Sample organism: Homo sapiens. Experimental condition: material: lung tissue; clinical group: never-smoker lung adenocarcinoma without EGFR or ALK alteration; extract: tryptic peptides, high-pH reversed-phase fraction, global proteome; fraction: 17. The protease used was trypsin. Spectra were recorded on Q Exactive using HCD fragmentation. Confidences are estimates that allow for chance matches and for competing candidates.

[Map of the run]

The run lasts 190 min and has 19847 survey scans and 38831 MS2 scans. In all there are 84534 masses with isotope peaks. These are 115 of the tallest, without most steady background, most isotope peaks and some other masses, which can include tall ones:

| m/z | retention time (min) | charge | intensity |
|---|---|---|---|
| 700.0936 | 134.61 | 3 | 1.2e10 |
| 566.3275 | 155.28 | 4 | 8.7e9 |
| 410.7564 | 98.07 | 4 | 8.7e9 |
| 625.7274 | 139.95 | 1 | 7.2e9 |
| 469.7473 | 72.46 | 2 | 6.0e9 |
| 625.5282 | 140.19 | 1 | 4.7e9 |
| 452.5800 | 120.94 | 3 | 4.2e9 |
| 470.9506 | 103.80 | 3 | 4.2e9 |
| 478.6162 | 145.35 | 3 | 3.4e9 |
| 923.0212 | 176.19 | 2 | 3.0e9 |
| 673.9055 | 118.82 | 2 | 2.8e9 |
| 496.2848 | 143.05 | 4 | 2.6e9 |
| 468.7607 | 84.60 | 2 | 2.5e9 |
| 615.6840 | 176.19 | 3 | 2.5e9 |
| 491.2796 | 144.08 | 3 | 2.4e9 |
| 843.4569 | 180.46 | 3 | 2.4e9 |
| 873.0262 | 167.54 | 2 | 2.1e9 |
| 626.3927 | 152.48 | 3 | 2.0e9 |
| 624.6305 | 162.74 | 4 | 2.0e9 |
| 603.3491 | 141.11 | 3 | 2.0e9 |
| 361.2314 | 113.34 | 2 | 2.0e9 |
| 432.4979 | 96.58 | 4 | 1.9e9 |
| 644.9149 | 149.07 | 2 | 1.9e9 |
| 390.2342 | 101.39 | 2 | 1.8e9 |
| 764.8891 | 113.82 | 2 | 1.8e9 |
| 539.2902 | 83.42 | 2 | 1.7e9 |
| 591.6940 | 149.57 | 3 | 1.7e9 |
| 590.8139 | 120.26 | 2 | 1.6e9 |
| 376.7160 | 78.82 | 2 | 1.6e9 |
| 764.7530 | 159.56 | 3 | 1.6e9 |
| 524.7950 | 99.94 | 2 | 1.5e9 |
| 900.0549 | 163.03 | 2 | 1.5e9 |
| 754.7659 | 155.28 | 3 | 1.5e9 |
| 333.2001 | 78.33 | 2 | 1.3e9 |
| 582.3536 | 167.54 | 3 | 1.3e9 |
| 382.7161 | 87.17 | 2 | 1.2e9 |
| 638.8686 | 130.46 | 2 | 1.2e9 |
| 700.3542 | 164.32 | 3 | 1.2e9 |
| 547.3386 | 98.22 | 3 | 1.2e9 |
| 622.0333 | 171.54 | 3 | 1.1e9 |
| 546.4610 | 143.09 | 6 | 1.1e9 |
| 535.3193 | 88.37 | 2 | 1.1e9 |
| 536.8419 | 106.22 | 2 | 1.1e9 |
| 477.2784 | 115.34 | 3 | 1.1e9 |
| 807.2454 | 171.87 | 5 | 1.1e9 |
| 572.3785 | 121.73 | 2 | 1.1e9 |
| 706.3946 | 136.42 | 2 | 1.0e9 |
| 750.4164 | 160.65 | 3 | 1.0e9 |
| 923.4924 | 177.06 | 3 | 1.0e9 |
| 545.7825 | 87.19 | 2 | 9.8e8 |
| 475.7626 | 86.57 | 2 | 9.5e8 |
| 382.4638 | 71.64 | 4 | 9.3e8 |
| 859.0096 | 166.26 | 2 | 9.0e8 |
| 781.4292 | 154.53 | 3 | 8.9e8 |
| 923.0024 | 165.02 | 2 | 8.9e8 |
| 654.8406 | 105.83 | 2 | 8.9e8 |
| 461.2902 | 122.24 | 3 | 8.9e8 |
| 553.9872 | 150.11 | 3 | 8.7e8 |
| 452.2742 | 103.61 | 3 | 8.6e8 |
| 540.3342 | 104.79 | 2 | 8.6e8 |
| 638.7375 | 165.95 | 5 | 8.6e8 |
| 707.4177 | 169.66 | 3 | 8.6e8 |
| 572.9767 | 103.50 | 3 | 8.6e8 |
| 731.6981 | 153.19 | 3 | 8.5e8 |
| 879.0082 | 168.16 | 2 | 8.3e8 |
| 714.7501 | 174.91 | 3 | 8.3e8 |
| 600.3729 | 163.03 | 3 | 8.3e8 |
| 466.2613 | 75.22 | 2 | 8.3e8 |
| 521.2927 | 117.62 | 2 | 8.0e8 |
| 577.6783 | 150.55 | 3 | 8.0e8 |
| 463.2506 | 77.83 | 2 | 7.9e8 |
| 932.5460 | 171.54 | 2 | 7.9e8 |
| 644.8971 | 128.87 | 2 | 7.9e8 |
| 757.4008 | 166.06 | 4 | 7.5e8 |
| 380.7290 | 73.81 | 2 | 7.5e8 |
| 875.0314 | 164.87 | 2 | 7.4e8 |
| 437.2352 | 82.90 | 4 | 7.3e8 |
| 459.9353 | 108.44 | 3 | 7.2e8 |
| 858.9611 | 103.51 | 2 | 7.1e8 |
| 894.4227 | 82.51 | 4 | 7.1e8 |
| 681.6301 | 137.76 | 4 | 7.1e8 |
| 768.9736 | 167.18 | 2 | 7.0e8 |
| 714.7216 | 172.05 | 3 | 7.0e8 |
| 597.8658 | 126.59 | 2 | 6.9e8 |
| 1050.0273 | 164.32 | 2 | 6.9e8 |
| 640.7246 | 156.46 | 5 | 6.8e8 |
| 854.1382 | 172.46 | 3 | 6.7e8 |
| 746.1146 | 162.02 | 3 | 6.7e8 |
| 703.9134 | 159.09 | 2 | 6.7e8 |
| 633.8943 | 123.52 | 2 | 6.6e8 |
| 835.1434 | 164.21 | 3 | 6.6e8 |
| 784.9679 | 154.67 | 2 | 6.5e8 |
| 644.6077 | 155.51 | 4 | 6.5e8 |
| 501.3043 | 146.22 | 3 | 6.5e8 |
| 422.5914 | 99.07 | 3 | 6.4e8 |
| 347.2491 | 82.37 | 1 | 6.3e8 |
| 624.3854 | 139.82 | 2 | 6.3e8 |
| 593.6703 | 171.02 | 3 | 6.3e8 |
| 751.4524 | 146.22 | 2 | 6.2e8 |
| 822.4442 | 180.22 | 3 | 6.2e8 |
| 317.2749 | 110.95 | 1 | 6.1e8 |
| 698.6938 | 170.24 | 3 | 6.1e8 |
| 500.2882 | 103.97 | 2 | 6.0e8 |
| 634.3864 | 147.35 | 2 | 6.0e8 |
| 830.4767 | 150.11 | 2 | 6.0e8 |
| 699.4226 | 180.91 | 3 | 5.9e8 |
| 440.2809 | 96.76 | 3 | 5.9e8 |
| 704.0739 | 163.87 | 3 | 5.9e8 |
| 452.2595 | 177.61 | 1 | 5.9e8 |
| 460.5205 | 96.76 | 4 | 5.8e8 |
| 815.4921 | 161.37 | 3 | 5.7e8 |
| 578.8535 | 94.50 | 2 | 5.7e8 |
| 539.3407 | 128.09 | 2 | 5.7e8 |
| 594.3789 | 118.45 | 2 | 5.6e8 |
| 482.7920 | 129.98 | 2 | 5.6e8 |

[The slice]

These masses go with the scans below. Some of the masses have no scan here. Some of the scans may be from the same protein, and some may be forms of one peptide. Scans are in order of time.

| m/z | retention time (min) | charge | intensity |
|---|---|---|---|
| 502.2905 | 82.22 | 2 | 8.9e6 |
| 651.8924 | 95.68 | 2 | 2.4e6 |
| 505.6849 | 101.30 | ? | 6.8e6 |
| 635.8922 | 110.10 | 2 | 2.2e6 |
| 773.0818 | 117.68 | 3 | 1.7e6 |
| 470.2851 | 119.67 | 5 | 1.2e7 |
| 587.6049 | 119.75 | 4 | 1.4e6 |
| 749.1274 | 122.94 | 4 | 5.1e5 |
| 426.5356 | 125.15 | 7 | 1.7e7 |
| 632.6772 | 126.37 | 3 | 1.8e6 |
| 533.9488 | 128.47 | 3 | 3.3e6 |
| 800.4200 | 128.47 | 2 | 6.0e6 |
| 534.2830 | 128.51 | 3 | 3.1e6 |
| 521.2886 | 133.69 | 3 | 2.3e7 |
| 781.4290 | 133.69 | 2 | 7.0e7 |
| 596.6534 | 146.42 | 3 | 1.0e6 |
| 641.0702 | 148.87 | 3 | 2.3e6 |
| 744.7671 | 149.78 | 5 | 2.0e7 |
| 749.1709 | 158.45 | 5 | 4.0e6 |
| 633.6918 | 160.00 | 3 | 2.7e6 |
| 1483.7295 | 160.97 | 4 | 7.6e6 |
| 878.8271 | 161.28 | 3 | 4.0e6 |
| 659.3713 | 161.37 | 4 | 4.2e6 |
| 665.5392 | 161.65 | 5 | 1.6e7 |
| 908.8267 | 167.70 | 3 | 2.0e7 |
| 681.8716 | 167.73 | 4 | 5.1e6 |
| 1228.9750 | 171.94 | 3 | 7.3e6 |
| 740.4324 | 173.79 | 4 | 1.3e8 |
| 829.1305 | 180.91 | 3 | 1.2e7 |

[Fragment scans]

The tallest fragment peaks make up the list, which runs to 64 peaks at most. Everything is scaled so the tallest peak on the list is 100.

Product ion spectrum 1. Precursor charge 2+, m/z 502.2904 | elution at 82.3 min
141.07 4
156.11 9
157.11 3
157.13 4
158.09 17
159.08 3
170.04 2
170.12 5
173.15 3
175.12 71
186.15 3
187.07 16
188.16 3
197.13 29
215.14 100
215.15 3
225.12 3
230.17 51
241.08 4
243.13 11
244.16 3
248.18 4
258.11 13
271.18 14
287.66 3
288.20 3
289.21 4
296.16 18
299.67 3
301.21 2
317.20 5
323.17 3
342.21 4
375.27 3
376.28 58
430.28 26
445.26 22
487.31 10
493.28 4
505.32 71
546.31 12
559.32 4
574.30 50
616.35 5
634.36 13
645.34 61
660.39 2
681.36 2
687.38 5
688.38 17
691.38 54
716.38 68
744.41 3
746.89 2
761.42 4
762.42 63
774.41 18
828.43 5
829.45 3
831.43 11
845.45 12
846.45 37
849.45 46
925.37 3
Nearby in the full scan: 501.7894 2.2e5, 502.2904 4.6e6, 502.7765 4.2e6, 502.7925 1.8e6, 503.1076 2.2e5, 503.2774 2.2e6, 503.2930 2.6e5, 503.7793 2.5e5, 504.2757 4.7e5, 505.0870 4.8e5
Proposed peptide: (tmt)-SQEAALR
Conf.: 0.99
Source protein: Probable ATP-dependent RNA helicase DDX27 (DDX27, Q96GQ7)
What each peak is: 157.11 y1-H2O, 158.09 y1-NH3, 175.12 y1, 230.17 intact tag, 271.18 y2-NH3, 288.20 y2, 289.21 a1, 317.20 b1, 342.21 y3-NH3, 430.28 y4, 445.26 b2, 493.28 precursor-H2O²⁺, 546.31 a3, 559.32 y5, 574.30 b3, 645.34 b4, 687.38 y6, 688.38 a5, 716.38 b5, 829.45 b6

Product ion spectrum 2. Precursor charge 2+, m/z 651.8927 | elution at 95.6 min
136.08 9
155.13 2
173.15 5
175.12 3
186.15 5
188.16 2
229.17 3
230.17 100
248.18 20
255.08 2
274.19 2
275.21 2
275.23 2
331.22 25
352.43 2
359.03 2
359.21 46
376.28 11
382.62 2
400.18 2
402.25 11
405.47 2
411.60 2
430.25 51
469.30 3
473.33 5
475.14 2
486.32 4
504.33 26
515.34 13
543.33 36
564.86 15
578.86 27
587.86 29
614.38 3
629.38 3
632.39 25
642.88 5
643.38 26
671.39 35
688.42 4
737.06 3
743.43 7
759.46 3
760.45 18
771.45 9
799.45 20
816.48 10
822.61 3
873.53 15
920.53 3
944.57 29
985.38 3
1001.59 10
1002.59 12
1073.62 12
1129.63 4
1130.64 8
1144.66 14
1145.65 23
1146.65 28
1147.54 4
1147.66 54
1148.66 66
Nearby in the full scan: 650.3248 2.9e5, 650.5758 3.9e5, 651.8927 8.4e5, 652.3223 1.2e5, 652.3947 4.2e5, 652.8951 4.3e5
Proposed peptide: (tmt)-EALQQK(tmt)Q
Conf.: 0.99
Source protein: U6 snRNA-associated Sm-like protein LSm2 (LSM2, Q9Y333)
What each peak is: 230.17 intact tag, 331.22 a1, 359.21 b1, 402.25 a2, 430.25 b2, 486.32 y2-H2O, 504.33 y2, 515.34 a3, 543.33 b3, 578.86 b6²⁺, 614.38 y3-H2O, 632.39 y3, 642.88 precursor-H2O²⁺, 643.38 precursor-NH3²⁺, 671.39 b4, 743.43 y4-NH3, 760.45 y4, 771.45 a5, 799.45 b5, 873.53 y5, 944.57 y6

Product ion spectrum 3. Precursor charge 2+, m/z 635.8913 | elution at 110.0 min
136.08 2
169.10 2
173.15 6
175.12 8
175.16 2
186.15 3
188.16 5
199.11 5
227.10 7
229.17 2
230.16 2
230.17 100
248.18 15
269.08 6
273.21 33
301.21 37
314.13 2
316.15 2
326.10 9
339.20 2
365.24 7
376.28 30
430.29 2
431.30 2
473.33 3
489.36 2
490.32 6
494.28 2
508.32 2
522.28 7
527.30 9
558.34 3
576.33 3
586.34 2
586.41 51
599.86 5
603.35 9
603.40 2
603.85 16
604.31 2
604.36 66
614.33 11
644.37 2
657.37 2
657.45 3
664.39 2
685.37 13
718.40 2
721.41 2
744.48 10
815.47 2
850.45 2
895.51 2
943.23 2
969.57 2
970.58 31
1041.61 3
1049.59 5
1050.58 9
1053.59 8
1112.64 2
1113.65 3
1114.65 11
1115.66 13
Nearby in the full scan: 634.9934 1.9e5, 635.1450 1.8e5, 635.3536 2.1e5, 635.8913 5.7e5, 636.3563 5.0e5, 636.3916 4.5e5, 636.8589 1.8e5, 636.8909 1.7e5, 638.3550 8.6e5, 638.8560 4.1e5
Proposed peptide: (tmt)-APESAPLK(tmt)
Conf.: 0.99
Source protein: Cofilin-1 (CFL1, P23528) (or a close relative)
What each peak is: 230.17 intact tag, 273.21 a1, 301.21 b1, 314.13 PES internal, 376.28 y1, 489.36 y2, 527.30 b3, 586.34 a4, 586.41 y3, 614.33 b4, 657.37 a5, 657.45 y4, 685.37 b5, 744.48 y5, 895.51 b7, 970.58 y7

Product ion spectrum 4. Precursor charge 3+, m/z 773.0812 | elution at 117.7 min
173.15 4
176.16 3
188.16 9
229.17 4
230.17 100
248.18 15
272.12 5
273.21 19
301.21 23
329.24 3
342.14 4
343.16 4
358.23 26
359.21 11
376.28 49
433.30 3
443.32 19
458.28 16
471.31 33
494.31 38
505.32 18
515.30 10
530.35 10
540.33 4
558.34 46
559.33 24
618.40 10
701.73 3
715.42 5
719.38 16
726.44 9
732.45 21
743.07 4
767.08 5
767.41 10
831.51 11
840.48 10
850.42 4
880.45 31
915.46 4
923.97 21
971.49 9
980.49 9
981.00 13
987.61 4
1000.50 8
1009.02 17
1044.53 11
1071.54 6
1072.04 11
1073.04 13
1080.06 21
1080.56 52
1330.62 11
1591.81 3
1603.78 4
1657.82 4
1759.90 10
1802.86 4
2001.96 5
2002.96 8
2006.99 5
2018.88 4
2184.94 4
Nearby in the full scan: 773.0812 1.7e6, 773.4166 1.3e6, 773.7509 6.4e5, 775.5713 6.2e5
Proposed peptide: (tmt)-AGLSPANC(cam)QSDRVNLEK(tmt)
Conf.: 0.99
Source protein: Ribosome biogenesis protein BMS1 homolog (BMS1, Q14692)
What each peak is: 230.17 intact tag, 273.21 a1, 301.21 b1, 358.23 b2, 376.28 y1, 443.32 a3, 471.31 b3, 494.31 y6²⁺, 505.32 y2, 530.35 a4, 540.33 b4-H2O, 558.34 b4, 618.40 y3, 715.42 y4-NH3, 726.44 b6, 732.45 y4, 767.08 precursor-H2O³⁺, 767.41 precursor-NH3³⁺, 831.51 y5, 840.48 b7, 850.42 b14²⁺, 880.45 y13²⁺, 915.46 y14-NH3²⁺, 923.97 y14²⁺, 971.49 b16²⁺, 987.61 y6, 1000.50 b8, 1009.02 y16²⁺, 1330.62 b11, 1591.81 y11, 1759.90 y13

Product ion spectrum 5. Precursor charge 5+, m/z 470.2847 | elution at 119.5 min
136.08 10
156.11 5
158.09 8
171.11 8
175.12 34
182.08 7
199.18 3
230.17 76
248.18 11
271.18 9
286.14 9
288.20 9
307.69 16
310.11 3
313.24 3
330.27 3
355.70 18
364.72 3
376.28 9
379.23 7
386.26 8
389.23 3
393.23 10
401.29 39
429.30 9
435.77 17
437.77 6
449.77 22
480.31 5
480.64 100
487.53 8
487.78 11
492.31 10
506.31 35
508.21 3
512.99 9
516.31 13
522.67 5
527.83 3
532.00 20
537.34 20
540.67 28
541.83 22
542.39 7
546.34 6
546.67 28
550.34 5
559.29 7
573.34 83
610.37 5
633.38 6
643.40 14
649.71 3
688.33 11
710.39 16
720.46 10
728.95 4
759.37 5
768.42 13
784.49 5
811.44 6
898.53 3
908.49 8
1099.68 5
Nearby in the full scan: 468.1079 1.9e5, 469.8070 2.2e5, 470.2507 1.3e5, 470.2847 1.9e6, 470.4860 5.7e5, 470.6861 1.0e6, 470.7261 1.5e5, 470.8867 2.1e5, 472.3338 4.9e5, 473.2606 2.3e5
Proposed peptide: (tmt)-LRDNGLLAK(tmt)PTHGDIIR
Conf.: 0.99
Source protein: Ornithine aminotransferase, mitochondrial (OAT, P04181)
What each peak is: 158.09 y1-NH3, 171.11 GL internal, 175.12 y1, 230.17 intact tag, 271.18 y2-NH3, 286.14 GDI internal, 288.20 y2, 307.69 b3²⁺, 310.11 HGD internal, 355.70 y6²⁺, 364.72 b4²⁺, 393.23 b5²⁺, 401.29 y3, 429.30 AK(tmt) internal, 449.77 b6²⁺, 480.64 b9³⁺, 506.31 b7²⁺, 508.21 PTHGD internal, 512.99 b10³⁺, 516.31 y4, 541.83 b8²⁺, 542.39 LAK(tmt) internal, 546.67 b11³⁺, 573.34 y5, 633.38 y9²⁺, 649.71 b14³⁺, 710.39 y6, 720.46 b9²⁺, 768.42 b5-NH3, 811.44 y7, 898.53 b6, 908.49 y8

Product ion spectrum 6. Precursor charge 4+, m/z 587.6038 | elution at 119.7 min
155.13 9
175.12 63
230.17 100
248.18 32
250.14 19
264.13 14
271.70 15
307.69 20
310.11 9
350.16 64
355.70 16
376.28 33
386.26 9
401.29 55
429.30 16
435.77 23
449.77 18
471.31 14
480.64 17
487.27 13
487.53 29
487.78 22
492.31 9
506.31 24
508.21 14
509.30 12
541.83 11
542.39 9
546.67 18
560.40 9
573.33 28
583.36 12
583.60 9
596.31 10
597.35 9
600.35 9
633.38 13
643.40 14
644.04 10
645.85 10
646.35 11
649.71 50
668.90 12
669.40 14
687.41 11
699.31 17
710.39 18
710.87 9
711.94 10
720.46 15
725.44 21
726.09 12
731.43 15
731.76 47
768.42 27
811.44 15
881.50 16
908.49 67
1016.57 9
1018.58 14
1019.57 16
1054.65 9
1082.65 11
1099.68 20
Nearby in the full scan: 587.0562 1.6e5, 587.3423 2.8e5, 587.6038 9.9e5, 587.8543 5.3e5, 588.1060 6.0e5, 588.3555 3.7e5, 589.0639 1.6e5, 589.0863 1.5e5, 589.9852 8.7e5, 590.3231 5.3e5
Same neutral mass as scan 5, at another charge and at about the same time. The peaks in common include that scan's y1, y3, y5, y6, y6²⁺, y7, y8 and y9²⁺.
Proposed peptide: (tmt)-LRDNGLLAK(tmt)PTHGDIIR
Conf.: 0.99
Source protein: Ornithine aminotransferase, mitochondrial (OAT, P04181)
What each peak is: 175.12 y1, 230.17 intact tag, 307.69 b3²⁺, 310.11 HGD internal, 355.70 y6²⁺, 401.29 y3, 429.30 AK(tmt) internal, 449.77 b6²⁺, 480.64 b9³⁺, 506.31 b7²⁺, 508.21 PTHGD internal, 541.83 b8²⁺, 542.39 LAK(tmt) internal, 546.67 b11³⁺, 573.33 y5, 597.35 b3-NH3, 633.38 y9²⁺, 649.71 b14³⁺, 668.90 y10²⁺, 669.40 y10²⁺ iso1, 687.41 b15³⁺, 710.39 y6, 711.94 b9-NH3²⁺, 720.46 b9²⁺, 725.44 y11²⁺, 768.42 b5-NH3, 811.44 y7, 881.50 b6-NH3, 908.49 y8, 1054.65 a8, 1082.65 b8

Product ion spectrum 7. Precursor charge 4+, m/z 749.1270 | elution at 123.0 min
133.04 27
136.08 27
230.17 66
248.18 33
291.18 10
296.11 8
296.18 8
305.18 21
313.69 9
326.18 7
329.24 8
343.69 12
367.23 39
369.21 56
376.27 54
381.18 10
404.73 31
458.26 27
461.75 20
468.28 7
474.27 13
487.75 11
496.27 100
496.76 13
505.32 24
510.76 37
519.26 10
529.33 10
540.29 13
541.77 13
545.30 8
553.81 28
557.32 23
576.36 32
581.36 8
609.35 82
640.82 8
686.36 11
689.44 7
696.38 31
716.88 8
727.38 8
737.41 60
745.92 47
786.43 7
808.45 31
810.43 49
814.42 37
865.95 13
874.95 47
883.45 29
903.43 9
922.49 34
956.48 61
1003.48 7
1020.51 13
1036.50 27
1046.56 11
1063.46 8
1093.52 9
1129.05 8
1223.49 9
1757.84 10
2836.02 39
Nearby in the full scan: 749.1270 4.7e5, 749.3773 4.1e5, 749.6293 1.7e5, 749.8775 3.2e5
Proposed peptide: (tmt)-HELQANC(cam)YEEVK(ac)DRC(cam)TLAEK(tmt)
Conf.: 0.90
Source protein: Cofilin-1 (CFL1, P23528)
What each peak is: 133.04 imm(C(cam)), 136.08 imm(Y), 230.17 intact tag, 296.18 b3-H2O²⁺, 305.18 b3²⁺, 367.23 b1, 369.21 b4²⁺, 376.27 y1, 404.73 b5²⁺, 461.75 b6²⁺, 468.28 a2, 496.27 b2, 505.32 y2, 541.77 b7²⁺, 545.30 y7-NH3²⁺, 553.81 y7²⁺, 576.36 y3, 581.36 a3, 609.35 b3, 689.44 y4, 696.38 y9²⁺, 737.41 b4, 745.92 y10²⁺, 808.45 b5, 810.43 y11²⁺, 865.95 y12-H2O²⁺, 874.95 y12²⁺, 922.49 b6, 956.48 y13²⁺, 1036.50 y14²⁺, 1093.52 y15²⁺, 1129.05 y16²⁺

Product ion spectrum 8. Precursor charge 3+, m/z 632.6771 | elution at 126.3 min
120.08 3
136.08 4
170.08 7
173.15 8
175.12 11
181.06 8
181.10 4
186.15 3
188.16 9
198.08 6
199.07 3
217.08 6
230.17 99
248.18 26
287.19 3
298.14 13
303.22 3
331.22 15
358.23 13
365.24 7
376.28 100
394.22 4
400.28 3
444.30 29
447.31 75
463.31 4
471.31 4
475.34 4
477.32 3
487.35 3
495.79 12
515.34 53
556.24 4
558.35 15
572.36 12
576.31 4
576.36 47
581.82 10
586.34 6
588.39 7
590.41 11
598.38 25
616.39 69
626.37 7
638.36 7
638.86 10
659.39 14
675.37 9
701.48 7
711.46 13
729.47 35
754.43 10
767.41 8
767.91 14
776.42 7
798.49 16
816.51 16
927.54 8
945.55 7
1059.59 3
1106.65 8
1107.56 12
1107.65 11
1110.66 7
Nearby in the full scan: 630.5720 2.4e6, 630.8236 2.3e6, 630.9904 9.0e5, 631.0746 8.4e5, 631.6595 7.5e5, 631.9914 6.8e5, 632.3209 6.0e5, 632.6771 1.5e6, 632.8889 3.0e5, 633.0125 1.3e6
Proposed peptide: (tmt)-TLATLSENNM(ox)EAK(tmt)
Conf.: 0.99
Source protein: Large ribosomal subunit protein mL46 (MRPL46, Q9H2W6)
What each peak is: 199.07 SE-H2O internal, 217.08 SE internal, 230.17 intact tag, 303.22 a1, 331.22 b1, 376.28 y1, 444.30 b2, 447.31 y2, 487.35 a3, 515.34 b3, 558.35 y3-H2O, 576.36 y3, 588.39 a4, 598.38 b4-H2O, 616.39 b4, 659.39 y4-CH4SO, 701.48 a5, 711.46 b5-H2O, 729.47 b5, 798.49 b6-H2O, 816.51 b6, 927.54 b7-H2O, 945.55 b7, 1059.59 b8

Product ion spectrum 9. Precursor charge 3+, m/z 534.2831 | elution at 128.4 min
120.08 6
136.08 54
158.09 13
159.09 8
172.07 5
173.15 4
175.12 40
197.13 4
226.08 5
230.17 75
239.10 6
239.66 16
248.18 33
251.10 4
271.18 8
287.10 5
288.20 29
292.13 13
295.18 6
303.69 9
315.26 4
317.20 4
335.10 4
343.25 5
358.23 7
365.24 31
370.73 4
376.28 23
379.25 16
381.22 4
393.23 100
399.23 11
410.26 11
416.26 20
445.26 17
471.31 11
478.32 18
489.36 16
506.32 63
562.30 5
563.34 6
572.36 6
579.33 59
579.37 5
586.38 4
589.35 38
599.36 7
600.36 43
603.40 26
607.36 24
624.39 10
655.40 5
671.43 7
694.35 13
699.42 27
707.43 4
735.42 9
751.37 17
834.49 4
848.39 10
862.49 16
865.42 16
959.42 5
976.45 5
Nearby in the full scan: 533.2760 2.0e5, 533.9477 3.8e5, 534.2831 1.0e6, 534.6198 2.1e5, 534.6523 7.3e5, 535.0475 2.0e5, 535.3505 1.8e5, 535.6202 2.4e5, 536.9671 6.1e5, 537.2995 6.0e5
Proposed peptide: (tmt)-YITQNGDYQLR as its M+1 isotope
Conf.: 0.99
Source protein: AP-1 complex subunit mu-1 (AP1M1, Q9BXS5)
What each peak is: 136.08 imm(Y), 158.09 y1-NH3, 172.07 NG internal, 175.12 y1, 230.17 intact tag, 271.18 y2-NH3, 287.10 NGD internal, 288.20 y2, 292.13 YQ internal, 365.24 a1, 393.23 b1, 399.23 y3-NH3, 416.26 y3, 478.32 a2, 506.32 b2, 562.30 y4-NH3, 579.33 y4, 579.37 a3, 589.35 b3-H2O, 607.36 b3, 694.35 y5, 707.43 a4, 735.42 b4, 751.37 y6, 848.39 y7-NH3, 865.42 y7, 976.45 y8-NH3

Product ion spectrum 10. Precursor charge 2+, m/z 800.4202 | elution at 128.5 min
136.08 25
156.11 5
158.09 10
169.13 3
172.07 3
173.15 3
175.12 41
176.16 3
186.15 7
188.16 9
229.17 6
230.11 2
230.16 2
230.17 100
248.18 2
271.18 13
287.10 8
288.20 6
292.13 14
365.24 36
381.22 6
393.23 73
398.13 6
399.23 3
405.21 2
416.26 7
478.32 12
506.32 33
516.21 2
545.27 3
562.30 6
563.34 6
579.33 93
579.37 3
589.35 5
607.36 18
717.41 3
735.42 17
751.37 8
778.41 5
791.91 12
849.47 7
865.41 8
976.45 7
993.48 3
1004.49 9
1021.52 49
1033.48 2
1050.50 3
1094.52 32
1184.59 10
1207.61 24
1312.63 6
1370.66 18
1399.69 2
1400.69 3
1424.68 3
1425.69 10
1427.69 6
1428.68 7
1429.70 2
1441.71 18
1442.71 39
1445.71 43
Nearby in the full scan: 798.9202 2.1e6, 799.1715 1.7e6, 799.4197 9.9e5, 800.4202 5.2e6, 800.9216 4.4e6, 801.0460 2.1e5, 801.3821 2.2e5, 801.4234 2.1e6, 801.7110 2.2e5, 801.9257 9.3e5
Proposed peptide: (tmt)-YITQNGDYQLR
Conf.: 0.99
Source protein: AP-1 complex subunit mu-1 (AP1M1, Q9BXS5)
What each peak is: 136.08 imm(Y), 158.09 y1-NH3, 172.07 NG internal, 175.12 y1, 230.11 TQ internal, 230.17 intact tag, 271.18 y2-NH3, 287.10 NGD internal, 288.20 y2, 292.13 YQ internal, 365.24 a1, 393.23 b1, 399.23 y3-NH3, 405.21 YQL internal, 416.26 y3, 478.32 a2, 506.32 b2, 562.30 y4-NH3, 579.33 y4, 579.37 a3, 589.35 b3-H2O, 607.36 b3, 717.41 b4-H2O, 735.42 b4, 751.37 y6, 791.91 precursor-NH3²⁺, 849.47 b5, 865.41 y7, 976.45 y8-NH3, 993.48 y8, 1004.49 b7-NH3, 1021.52 b7, 1094.52 y9, 1184.59 b8, 1207.61 y10, 1312.63 b9

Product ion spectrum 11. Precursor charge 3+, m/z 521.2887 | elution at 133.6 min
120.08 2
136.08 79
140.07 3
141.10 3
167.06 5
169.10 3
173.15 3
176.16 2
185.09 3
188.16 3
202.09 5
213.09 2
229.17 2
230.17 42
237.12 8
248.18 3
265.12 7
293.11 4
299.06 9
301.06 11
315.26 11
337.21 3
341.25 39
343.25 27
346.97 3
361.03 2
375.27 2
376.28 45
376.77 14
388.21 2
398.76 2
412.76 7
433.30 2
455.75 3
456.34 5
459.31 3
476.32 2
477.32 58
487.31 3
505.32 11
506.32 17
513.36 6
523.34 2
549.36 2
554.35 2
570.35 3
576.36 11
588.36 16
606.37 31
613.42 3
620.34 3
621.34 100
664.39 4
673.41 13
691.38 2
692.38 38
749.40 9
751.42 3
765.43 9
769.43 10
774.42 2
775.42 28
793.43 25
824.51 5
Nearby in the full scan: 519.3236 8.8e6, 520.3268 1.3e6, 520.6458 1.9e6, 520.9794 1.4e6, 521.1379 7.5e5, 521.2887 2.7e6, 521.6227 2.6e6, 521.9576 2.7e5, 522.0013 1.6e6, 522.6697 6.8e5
Proposed peptide: (tmt)-LYDATYETK(tmt)
Conf.: 0.99
Source protein: Cofilin-1 (CFL1, P23528) (or a close relative)
What each peak is: 136.08 imm(Y), 230.17 intact tag, 237.12 TY-CO internal, 265.12 TY internal, 293.11 YE internal, 315.26 a1, 343.25 b1, 376.28 y1, 459.31 y2-H2O, 477.32 y2, 506.32 b2, 588.36 y3-H2O, 606.37 y3, 621.34 b3, 664.39 a4, 692.38 b4, 751.42 y4-H2O, 765.43 a5, 769.43 y4, 775.42 b5-H2O, 793.43 b5

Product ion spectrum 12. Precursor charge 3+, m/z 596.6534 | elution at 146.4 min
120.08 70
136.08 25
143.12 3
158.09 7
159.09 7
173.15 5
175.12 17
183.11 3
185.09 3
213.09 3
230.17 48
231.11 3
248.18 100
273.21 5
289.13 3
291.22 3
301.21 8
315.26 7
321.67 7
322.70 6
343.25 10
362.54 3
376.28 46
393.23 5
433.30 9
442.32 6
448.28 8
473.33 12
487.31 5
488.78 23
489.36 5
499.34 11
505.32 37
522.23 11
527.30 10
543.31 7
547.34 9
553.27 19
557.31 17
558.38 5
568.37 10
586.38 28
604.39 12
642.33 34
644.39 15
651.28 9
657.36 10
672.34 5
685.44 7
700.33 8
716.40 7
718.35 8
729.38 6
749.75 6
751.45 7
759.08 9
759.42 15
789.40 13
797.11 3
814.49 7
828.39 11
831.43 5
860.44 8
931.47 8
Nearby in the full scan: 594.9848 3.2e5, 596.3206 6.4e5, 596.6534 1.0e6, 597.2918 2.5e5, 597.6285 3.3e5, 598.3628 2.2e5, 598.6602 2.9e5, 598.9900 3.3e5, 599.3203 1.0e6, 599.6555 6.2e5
Proposed peptide: (tmt)-YC(cam)FQITTPNGK(tmt) as its M+1 isotope
Conf.: 0.85
Source protein: DCC-interacting protein 13-beta (APPL2, Q8NEU8)
What each peak is: 120.08 imm(F), 136.08 imm(Y), 230.17 intact tag, 322.70 y4²⁺, 376.28 y1, 393.23 b1, 433.30 y2, 547.34 y3, 553.27 b2, 644.39 y4, 672.34 a3, 700.33 b3, 828.39 b4

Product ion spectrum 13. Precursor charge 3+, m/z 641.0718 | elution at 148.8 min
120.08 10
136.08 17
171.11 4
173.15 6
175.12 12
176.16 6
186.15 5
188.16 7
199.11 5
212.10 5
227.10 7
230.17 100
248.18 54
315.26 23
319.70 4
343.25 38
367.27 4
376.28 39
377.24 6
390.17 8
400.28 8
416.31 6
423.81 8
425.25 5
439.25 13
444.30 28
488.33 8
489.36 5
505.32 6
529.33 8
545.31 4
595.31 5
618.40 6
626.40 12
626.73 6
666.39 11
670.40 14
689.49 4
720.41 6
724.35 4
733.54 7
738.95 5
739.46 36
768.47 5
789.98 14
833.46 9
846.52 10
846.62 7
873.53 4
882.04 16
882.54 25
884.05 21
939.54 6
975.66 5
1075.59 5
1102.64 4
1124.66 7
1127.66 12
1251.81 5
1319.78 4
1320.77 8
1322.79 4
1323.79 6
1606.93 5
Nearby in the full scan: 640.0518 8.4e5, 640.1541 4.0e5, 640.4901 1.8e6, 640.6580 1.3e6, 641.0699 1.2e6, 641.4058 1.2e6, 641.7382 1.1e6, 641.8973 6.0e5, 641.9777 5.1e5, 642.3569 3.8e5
Proposed peptide: (tmt)-LTPEYLELK(tmt)K(tmt)
Conf.: 0.99
Source protein: Erlin-1 (ERLIN1, O75477)
What each peak is: 136.08 imm(Y), 230.17 intact tag, 315.26 a1, 343.25 b1, 367.27 y2²⁺, 376.28 y1, 390.17 PEY internal, 416.31 a2, 423.81 y3²⁺, 444.30 b2, 488.33 y4²⁺, 626.40 y6²⁺, 670.40 b4, 733.54 y2, 739.46 y8²⁺, 789.98 y9²⁺, 833.46 b5, 846.62 y3, 975.66 y4, 1075.59 b7, 1251.81 y6

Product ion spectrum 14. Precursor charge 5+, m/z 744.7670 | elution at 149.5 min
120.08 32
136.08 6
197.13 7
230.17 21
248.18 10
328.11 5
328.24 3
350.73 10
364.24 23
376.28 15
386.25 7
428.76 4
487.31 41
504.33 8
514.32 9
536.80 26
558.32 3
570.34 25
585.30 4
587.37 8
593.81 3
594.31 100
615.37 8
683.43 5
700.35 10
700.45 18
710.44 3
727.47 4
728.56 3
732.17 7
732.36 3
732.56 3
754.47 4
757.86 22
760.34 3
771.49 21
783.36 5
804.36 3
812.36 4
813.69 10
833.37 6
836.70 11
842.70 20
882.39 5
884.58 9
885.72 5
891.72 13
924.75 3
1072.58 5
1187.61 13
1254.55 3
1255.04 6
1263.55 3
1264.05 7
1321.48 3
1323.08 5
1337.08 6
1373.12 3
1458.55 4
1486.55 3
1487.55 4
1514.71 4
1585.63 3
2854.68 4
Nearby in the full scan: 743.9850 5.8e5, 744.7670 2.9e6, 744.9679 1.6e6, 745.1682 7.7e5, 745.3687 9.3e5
Proposed peptide: (tmt)-IRLDETDDPDDYGDRESGC(cam)SFVLALM(ox)QK(tmt)
Conf.: 0.90
Source protein: Calpain-1 catalytic subunit (CAPN1, P07384)
What each peak is: 120.08 imm(F), 136.08 imm(Y), 230.17 intact tag, 328.11 DDP internal, 364.24 b4²⁺, 376.28 y1, 428.76 b5²⁺, 487.31 y2-NH3, 504.33 y2, 536.80 b7²⁺, 585.30 b8-H2O²⁺, 587.37 y3-CH4SO, 594.31 b8²⁺, 700.35 b10²⁺, 700.45 y4-CH4SO, 710.44 b4-NH3, 727.47 b4, 757.86 b11²⁺, 760.34 b18³⁺, 771.49 y5-CH4SO, 813.69 b19³⁺, 842.70 b20³⁺, 884.58 y6-CH4SO, 891.72 b21³⁺, 924.75 b22³⁺, 1072.58 b7, 1187.61 b8, 1254.55 b20-H2O²⁺, 1255.04 b20-NH3²⁺, 1263.55 b20²⁺, 1264.05 b20²⁺ iso1, 1337.08 b21²⁺, 1373.12 y22-H2O²⁺, 1514.71 b11

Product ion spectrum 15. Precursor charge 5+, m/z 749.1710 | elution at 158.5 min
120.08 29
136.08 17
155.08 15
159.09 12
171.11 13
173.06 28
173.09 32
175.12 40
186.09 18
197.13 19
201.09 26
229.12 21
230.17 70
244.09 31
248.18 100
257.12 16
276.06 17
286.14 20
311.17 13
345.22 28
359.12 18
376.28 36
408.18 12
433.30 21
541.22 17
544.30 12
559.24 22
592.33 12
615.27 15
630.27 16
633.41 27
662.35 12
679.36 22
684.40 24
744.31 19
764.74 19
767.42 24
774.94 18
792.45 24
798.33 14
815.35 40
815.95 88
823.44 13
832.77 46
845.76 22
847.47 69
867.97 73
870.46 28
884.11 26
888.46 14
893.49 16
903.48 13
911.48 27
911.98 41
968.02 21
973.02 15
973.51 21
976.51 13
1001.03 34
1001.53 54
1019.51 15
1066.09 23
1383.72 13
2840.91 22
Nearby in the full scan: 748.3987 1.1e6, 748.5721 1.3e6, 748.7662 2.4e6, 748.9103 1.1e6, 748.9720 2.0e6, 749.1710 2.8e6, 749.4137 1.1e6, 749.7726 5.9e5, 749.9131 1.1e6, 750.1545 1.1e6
Proposed peptide: unassigned

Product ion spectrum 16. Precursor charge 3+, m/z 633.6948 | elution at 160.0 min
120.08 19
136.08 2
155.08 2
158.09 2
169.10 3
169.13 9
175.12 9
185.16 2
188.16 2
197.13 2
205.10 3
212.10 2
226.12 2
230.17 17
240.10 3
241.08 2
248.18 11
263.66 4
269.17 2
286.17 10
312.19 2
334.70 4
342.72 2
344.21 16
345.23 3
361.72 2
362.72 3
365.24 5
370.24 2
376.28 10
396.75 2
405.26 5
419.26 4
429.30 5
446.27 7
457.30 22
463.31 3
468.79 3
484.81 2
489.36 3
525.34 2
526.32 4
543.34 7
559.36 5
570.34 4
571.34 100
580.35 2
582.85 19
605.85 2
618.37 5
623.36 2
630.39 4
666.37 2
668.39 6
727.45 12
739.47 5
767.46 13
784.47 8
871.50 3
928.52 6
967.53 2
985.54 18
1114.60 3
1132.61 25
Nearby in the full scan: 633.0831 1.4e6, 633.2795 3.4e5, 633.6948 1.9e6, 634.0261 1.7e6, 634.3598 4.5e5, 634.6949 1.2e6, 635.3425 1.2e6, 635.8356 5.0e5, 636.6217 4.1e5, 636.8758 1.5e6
Proposed peptide: (tmt)-NLNPVFGGSGPALTGLR
Conf.: 0.99
Source protein: Ubiquitin carboxyl-terminal hydrolase 8 (USP8, P40818)
What each peak is: 120.08 imm(F), 155.08 GP internal, 158.09 y1-NH3, 169.10 PA internal, 169.13 PV-CO internal, 175.12 y1, 197.13 PV internal, 205.10 FG internal, 212.10 NP internal, 226.12 GPA internal, 230.17 intact tag, 286.17 ALT internal, 344.21 b1, 345.23 y3, 429.30 a2, 446.27 y4, 457.30 b2, 543.34 a3, 559.36 y5, 571.34 b3, 630.39 y6, 668.39 b4, 727.45 y7, 739.47 a5, 767.46 b5, 784.47 y8, 871.50 y9, 928.52 y10, 967.53 y11-H2O, 985.54 y11, 1114.60 y12-H2O, 1132.61 y12

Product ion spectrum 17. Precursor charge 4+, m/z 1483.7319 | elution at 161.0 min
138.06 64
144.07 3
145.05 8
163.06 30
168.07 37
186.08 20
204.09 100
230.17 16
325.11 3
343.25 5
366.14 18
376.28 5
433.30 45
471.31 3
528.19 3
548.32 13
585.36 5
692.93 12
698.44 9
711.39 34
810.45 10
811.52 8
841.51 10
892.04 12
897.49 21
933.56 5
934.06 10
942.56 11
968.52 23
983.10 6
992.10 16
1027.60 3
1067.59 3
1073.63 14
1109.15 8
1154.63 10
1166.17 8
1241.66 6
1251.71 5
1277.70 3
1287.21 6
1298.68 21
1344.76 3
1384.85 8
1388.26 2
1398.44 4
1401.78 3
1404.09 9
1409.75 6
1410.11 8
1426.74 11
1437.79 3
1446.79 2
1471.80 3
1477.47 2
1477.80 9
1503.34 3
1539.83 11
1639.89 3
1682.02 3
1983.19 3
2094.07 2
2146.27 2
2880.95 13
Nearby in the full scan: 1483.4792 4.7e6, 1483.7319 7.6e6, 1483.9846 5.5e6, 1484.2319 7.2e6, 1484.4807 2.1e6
Proposed peptide: no confident match

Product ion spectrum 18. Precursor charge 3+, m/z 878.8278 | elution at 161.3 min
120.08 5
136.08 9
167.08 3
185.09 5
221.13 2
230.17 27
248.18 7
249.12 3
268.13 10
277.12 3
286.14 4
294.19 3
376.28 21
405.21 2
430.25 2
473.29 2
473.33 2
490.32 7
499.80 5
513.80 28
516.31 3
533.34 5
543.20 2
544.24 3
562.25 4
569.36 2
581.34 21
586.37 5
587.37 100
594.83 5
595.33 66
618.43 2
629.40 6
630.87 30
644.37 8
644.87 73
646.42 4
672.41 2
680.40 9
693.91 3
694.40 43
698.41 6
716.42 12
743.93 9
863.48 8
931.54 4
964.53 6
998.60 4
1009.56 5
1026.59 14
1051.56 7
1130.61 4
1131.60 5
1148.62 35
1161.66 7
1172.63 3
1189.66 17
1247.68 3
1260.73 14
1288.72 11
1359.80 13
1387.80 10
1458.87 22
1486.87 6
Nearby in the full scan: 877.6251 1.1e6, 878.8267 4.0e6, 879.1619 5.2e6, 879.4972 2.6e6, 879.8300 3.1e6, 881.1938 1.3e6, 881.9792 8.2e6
Proposed peptide: (tmt)-FRLPPGEYVVVPSTFEPNK(tmt)
Conf.: 0.99
Source protein: Calpain-1 catalytic subunit (CAPN1, P07384)
What each peak is: 120.08 imm(F), 136.08 imm(Y), 167.08 PS-H2O internal, 185.09 PS internal, 221.13 TF-CO internal, 230.17 intact tag, 249.12 TF internal, 268.13 PST-H2O internal, 277.12 FE internal, 286.14 PST internal, 294.19 y3²⁺, 376.28 y1, 473.29 y2-NH3, 490.32 y2, 513.80 b7²⁺, 516.31 b2-NH3, 533.34 b2, 544.24 PPGEY internal, 562.25 PSTFE internal, 569.36 y3-H2O, 587.37 y3, 595.33 b8²⁺, 618.43 a3, 629.40 b3-NH3, 644.87 b9²⁺, 646.42 b3, 694.40 b10²⁺, 698.41 y4-H2O, 716.42 y4, 743.93 b11²⁺, 863.48 y5, 964.53 y6, 998.60 a7, 1009.56 b7-NH3, 1026.59 b7, 1051.56 y7, 1130.61 y8-H2O, 1131.60 y8-NH3, 1148.62 y8, 1161.66 a8, 1172.63 b8-NH3, 1189.66 b8, 1247.68 y9, 1260.73 a9, 1288.72 b9, 1359.80 a10, 1387.80 b10, 1458.87 a11, 1486.87 b11

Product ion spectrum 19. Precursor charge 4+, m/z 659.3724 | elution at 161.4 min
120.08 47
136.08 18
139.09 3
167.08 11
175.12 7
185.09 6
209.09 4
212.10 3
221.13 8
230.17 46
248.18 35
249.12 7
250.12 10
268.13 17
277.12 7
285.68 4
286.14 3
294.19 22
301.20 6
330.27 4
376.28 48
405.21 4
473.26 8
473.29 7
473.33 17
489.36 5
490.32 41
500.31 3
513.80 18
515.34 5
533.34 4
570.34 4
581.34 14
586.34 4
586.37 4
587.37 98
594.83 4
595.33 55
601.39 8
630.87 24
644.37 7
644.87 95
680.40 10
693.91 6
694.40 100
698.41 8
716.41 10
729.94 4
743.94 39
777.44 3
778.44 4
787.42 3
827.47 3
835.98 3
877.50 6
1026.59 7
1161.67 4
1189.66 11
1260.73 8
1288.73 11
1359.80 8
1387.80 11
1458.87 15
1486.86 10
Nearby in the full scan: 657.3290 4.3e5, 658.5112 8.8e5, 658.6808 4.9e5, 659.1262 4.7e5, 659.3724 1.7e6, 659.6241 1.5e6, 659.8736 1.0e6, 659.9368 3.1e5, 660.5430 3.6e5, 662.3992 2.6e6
Same neutral mass as scan 18, at another charge and at about the same time. The peaks in common include scan 18's b10²⁺, b11, b11²⁺, y1, y2, y3, y3²⁺ and y4.
Proposed peptide: (tmt)-FRLPPGEYVVVPSTFEPNK(tmt)
Conf.: 0.99
Source protein: Calpain-1 catalytic subunit (CAPN1, P07384)
What each peak is: 120.08 imm(F), 136.08 imm(Y), 167.08 PS-H2O internal, 185.09 PS internal, 212.10 PN internal, 221.13 TF-CO internal, 230.17 intact tag, 249.12 TF internal, 268.13 PST-H2O internal, 277.12 FE internal, 285.68 y3-NH3²⁺, 286.14 PST internal, 294.19 y3²⁺, 376.28 y1, 473.29 y2-NH3, 490.32 y2, 513.80 b7²⁺, 533.34 b2, 570.34 y3-NH3, 587.37 y3, 595.33 b8²⁺, 644.87 b9²⁺, 694.40 b10²⁺, 698.41 y4-H2O, 716.41 y4, 743.94 b11²⁺, 835.98 b13²⁺, 877.50 b14-H2O²⁺, 1026.59 b7, 1161.67 a8, 1189.66 b8, 1260.73 a9, 1288.73 b9, 1359.80 a10, 1387.80 b10, 1458.87 a11, 1486.86 b11

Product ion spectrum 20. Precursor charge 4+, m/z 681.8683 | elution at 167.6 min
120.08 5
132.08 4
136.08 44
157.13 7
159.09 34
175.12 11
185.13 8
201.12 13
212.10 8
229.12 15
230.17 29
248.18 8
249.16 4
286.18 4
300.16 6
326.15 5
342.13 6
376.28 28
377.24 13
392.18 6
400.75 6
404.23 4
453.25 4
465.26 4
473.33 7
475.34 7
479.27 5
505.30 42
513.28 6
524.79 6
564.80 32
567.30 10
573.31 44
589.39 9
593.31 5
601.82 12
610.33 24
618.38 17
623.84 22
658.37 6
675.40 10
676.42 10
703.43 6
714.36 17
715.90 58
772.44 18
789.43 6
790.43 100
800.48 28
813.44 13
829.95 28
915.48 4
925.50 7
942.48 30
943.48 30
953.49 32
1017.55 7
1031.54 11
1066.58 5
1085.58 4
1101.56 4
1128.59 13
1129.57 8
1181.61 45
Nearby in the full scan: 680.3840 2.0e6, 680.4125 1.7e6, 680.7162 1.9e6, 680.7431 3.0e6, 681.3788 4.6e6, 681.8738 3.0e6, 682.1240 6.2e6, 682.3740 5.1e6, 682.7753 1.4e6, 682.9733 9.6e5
Proposed peptide: (tmt)-FQIGDYLDIAITPPNRAPPPSGR
Conf.: 0.90
Source protein: Histone deacetylase complex subunit SAP18 (SAP18, O00422)
What each peak is: 120.08 imm(F), 136.08 imm(Y), 157.13 IA-CO internal, 175.12 y1, 185.13 IA internal, 201.12 LD-CO internal, 212.10 PN internal, 229.12 LD internal, 230.17 intact tag, 286.18 AIT internal, 300.16 DIA internal, 377.24 b1, 392.18 DYL internal, 465.26 PPNR internal, 505.30 b2, 513.28 y5, 524.79 y10²⁺, 564.80 y11-NH3²⁺, 573.31 y11²⁺, 593.31 y6-NH3, 610.33 y6, 618.38 b3, 623.84 y12²⁺, 675.40 b4, 715.90 y14²⁺, 772.44 y15²⁺, 790.43 b5, 829.95 y16²⁺, 925.50 a6, 953.49 b6, 1031.54 y10-NH3, 1066.58 b7, 1128.59 y11-NH3, 1181.61 b8

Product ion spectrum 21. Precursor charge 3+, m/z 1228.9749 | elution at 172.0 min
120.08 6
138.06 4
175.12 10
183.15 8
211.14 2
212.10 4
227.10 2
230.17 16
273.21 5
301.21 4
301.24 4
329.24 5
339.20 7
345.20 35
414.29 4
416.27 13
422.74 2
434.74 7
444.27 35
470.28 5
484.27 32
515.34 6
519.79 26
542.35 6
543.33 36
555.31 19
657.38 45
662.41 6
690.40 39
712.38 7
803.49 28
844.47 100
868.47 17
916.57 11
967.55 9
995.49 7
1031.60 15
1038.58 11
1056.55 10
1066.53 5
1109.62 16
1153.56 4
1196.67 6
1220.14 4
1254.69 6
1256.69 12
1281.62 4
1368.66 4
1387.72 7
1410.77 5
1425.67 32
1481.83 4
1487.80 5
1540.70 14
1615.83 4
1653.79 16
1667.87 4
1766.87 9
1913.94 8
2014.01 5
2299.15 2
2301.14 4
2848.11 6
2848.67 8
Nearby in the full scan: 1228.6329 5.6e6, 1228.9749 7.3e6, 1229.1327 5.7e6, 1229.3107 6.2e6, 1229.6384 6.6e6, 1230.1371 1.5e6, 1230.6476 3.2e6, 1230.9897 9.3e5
Proposed peptide: (tmt)-ALQDPNVAAFMVEPIQGEAGVVVPDPGYLM(ox)GVR
Conf.: 0.90
Source protein: Ornithine aminotransferase, mitochondrial (OAT, P04181)
What each peak is: 120.08 imm(F), 175.12 y1, 230.17 intact tag, 273.21 a1, 301.21 b1, 414.29 b2, 542.35 b3, 657.38 b4, 844.47 y8-CH4SO, 868.47 b6, 967.55 b7, 1038.58 b8, 1056.55 y10-CH4SO, 1109.62 b9, 1254.69 y12-CH4SO, 1256.69 b10, 1387.72 b11, 1410.77 y14-CH4SO, 1615.83 b13, 1667.87 y17-CH4SO
Probably mixed in: (tmt)-DVVFLIDGSQSAGPEFQYVR [z=2] - 444.27 b2, 543.33 b3, 690.40 b4, 712.38 y5, 803.49 b5, 916.57 b6, 995.49 y8, 1031.60 b7, 1066.53 y9, 1153.56 y10, 1281.62 y11, 1368.66 y12, 1425.67 y13, 1540.70 y14, 1653.79 y15, 1766.87 y16, 1913.94 y17

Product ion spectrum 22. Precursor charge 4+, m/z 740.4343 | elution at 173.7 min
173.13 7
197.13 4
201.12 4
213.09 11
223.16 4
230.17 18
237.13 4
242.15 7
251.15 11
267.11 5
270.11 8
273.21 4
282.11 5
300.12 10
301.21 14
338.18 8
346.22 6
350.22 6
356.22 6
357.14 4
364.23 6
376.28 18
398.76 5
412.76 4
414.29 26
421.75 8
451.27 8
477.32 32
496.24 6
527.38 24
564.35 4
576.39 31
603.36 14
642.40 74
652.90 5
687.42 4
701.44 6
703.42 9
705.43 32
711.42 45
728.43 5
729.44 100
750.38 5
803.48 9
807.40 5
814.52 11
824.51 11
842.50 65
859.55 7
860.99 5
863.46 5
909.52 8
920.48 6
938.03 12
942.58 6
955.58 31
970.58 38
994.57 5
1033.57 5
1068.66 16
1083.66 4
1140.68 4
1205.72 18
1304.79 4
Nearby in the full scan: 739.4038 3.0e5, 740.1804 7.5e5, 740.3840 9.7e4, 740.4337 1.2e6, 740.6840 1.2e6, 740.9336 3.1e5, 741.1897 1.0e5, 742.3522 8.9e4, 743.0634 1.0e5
Proposed peptide: unidentified

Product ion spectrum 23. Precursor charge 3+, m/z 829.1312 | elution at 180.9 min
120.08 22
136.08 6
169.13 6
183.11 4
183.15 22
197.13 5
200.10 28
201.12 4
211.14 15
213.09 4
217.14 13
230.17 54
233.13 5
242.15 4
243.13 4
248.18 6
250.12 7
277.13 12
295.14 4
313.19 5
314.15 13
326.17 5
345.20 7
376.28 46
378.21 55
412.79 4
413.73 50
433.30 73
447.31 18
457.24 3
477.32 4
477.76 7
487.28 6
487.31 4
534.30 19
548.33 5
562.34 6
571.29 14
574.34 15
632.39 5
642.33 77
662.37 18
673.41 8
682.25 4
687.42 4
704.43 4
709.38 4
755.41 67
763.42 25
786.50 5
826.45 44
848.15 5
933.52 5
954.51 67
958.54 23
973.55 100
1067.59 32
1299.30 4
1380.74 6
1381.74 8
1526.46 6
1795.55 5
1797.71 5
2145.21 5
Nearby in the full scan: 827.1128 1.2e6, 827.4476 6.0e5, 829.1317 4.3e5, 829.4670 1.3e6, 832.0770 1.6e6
Proposed peptide: (tmt)-DPEALAQLMLSIPLTNDGK(tmt) as its M+1 isotope
Conf.: 0.99
Source protein: DCC-interacting protein 13-beta (APPL2, Q8NEU8)
What each peak is: 183.11 LS-H2O internal, 183.15 IP-CO internal, 200.10 AQ internal, 201.12 LS internal, 211.14 IP internal, 230.17 intact tag, 242.15 QL internal, 313.19 LAQ internal, 345.20 b1, 376.28 y1, 433.30 y2, 487.28 y7²⁺, 548.33 y3, 571.29 b3, 642.33 b4, 662.37 y4, 755.41 b5, 763.42 y5, 826.45 b6, 954.51 b7, 973.55 y7, 1067.59 b8, 1380.74 b11-H2O, 1381.74 b11-H2O iso1

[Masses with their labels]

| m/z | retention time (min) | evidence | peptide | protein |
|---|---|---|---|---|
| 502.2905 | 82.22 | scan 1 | (tmt)-SQEAALR | DDX27 |
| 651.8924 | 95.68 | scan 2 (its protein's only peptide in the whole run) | (tmt)-EALQQK(tmt)Q | LSM2 (rests on one peptide) |
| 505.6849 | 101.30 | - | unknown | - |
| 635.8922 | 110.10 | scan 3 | (tmt)-APESAPLK(tmt) | CFL1 (or a close relative) |
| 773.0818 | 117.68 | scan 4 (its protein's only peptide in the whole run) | (tmt)-AGLSPANC(cam)QSDRVNLEK(tmt) | BMS1 (rests on one peptide) |
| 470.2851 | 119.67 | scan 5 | (tmt)-LRDNGLLAK(tmt)PTHGDIIR | OAT |
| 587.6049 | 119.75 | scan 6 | (tmt)-LRDNGLLAK(tmt)PTHGDIIR | OAT |
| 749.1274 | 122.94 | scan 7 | (tmt)-HELQANC(cam)YEEVK(ac)DRC(cam)TLAEK(tmt) | CFL1 |
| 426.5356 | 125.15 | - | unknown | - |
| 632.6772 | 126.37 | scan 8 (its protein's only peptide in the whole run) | (tmt)-TLATLSENNM(ox)EAK(tmt) | MRPL46 (rests on one peptide) |
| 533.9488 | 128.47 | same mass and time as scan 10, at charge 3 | (tmt)-YITQNGDYQLR | AP1M1 |
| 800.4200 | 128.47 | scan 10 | (tmt)-YITQNGDYQLR | AP1M1 |
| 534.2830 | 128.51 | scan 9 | (tmt)-YITQNGDYQLR as its M+1 isotope | AP1M1 |
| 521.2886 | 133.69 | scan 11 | (tmt)-LYDATYETK(tmt) | CFL1 (or a close relative) |
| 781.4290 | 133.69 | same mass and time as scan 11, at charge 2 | (tmt)-LYDATYETK(tmt) | CFL1 (or a close relative) |
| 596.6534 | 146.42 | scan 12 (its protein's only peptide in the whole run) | (tmt)-YC(cam)FQITTPNGK(tmt) as its M+1 isotope | APPL2 (rests on one peptide) |
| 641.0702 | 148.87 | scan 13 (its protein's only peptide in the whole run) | (tmt)-LTPEYLELK(tmt)K(tmt) | ERLIN1 (rests on one peptide) |
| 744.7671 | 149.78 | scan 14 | (tmt)-IRLDETDDPDDYGDRESGC(cam)SFVLALM(ox)QK(tmt) | CAPN1 |
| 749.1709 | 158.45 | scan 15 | unknown | - |
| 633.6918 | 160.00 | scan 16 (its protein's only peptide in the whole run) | (tmt)-NLNPVFGGSGPALTGLR | USP8 (rests on one peptide) |
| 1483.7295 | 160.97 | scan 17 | unknown | - |
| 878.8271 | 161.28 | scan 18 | (tmt)-FRLPPGEYVVVPSTFEPNK(tmt) | CAPN1 |
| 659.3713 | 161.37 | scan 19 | (tmt)-FRLPPGEYVVVPSTFEPNK(tmt) | CAPN1 |
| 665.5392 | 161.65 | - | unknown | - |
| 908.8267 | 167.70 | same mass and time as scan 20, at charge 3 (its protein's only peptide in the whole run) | (tmt)-FQIGDYLDIAITPPNRAPPPSGR | SAP18 (rests on one peptide) |
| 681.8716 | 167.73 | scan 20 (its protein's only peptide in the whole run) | (tmt)-FQIGDYLDIAITPPNRAPPPSGR | SAP18 (rests on one peptide) |
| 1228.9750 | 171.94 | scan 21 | (tmt)-ALQDPNVAAFMVEPIQGEAGVVVPDPGYLM(ox)GVR | OAT |
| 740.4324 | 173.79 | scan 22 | unknown | - |
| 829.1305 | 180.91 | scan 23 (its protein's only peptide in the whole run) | (tmt)-DPEALAQLMLSIPLTNDGK(tmt) as its M+1 isotope | APPL2 (rests on one peptide) |

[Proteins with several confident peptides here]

- Scans 3, 7 and 11: 3 peptides of Cofilin-1 (CFL1, P23528). These scans cover residues 84-92, 105-112 and 133-152 of its 166 residues. 2 of the peptides could also come from a close relative.
- Scans 5, 6 and 21: 2 peptides of Ornithine aminotransferase, mitochondrial (OAT, P04181). These scans cover residues 218-250 and 397-413 of its 439 residues.
- Scans 12 and 23: 2 peptides of DCC-interacting protein 13-beta (APPL2, Q8NEU8). These scans cover residues 340-350 and 621-639 of its 664 residues.
- Scans 14, 18 and 19: 2 peptides of Calpain-1 catalytic subunit (CAPN1, P07384). These scans cover residues 399-426 and 487-505 of its 714 residues.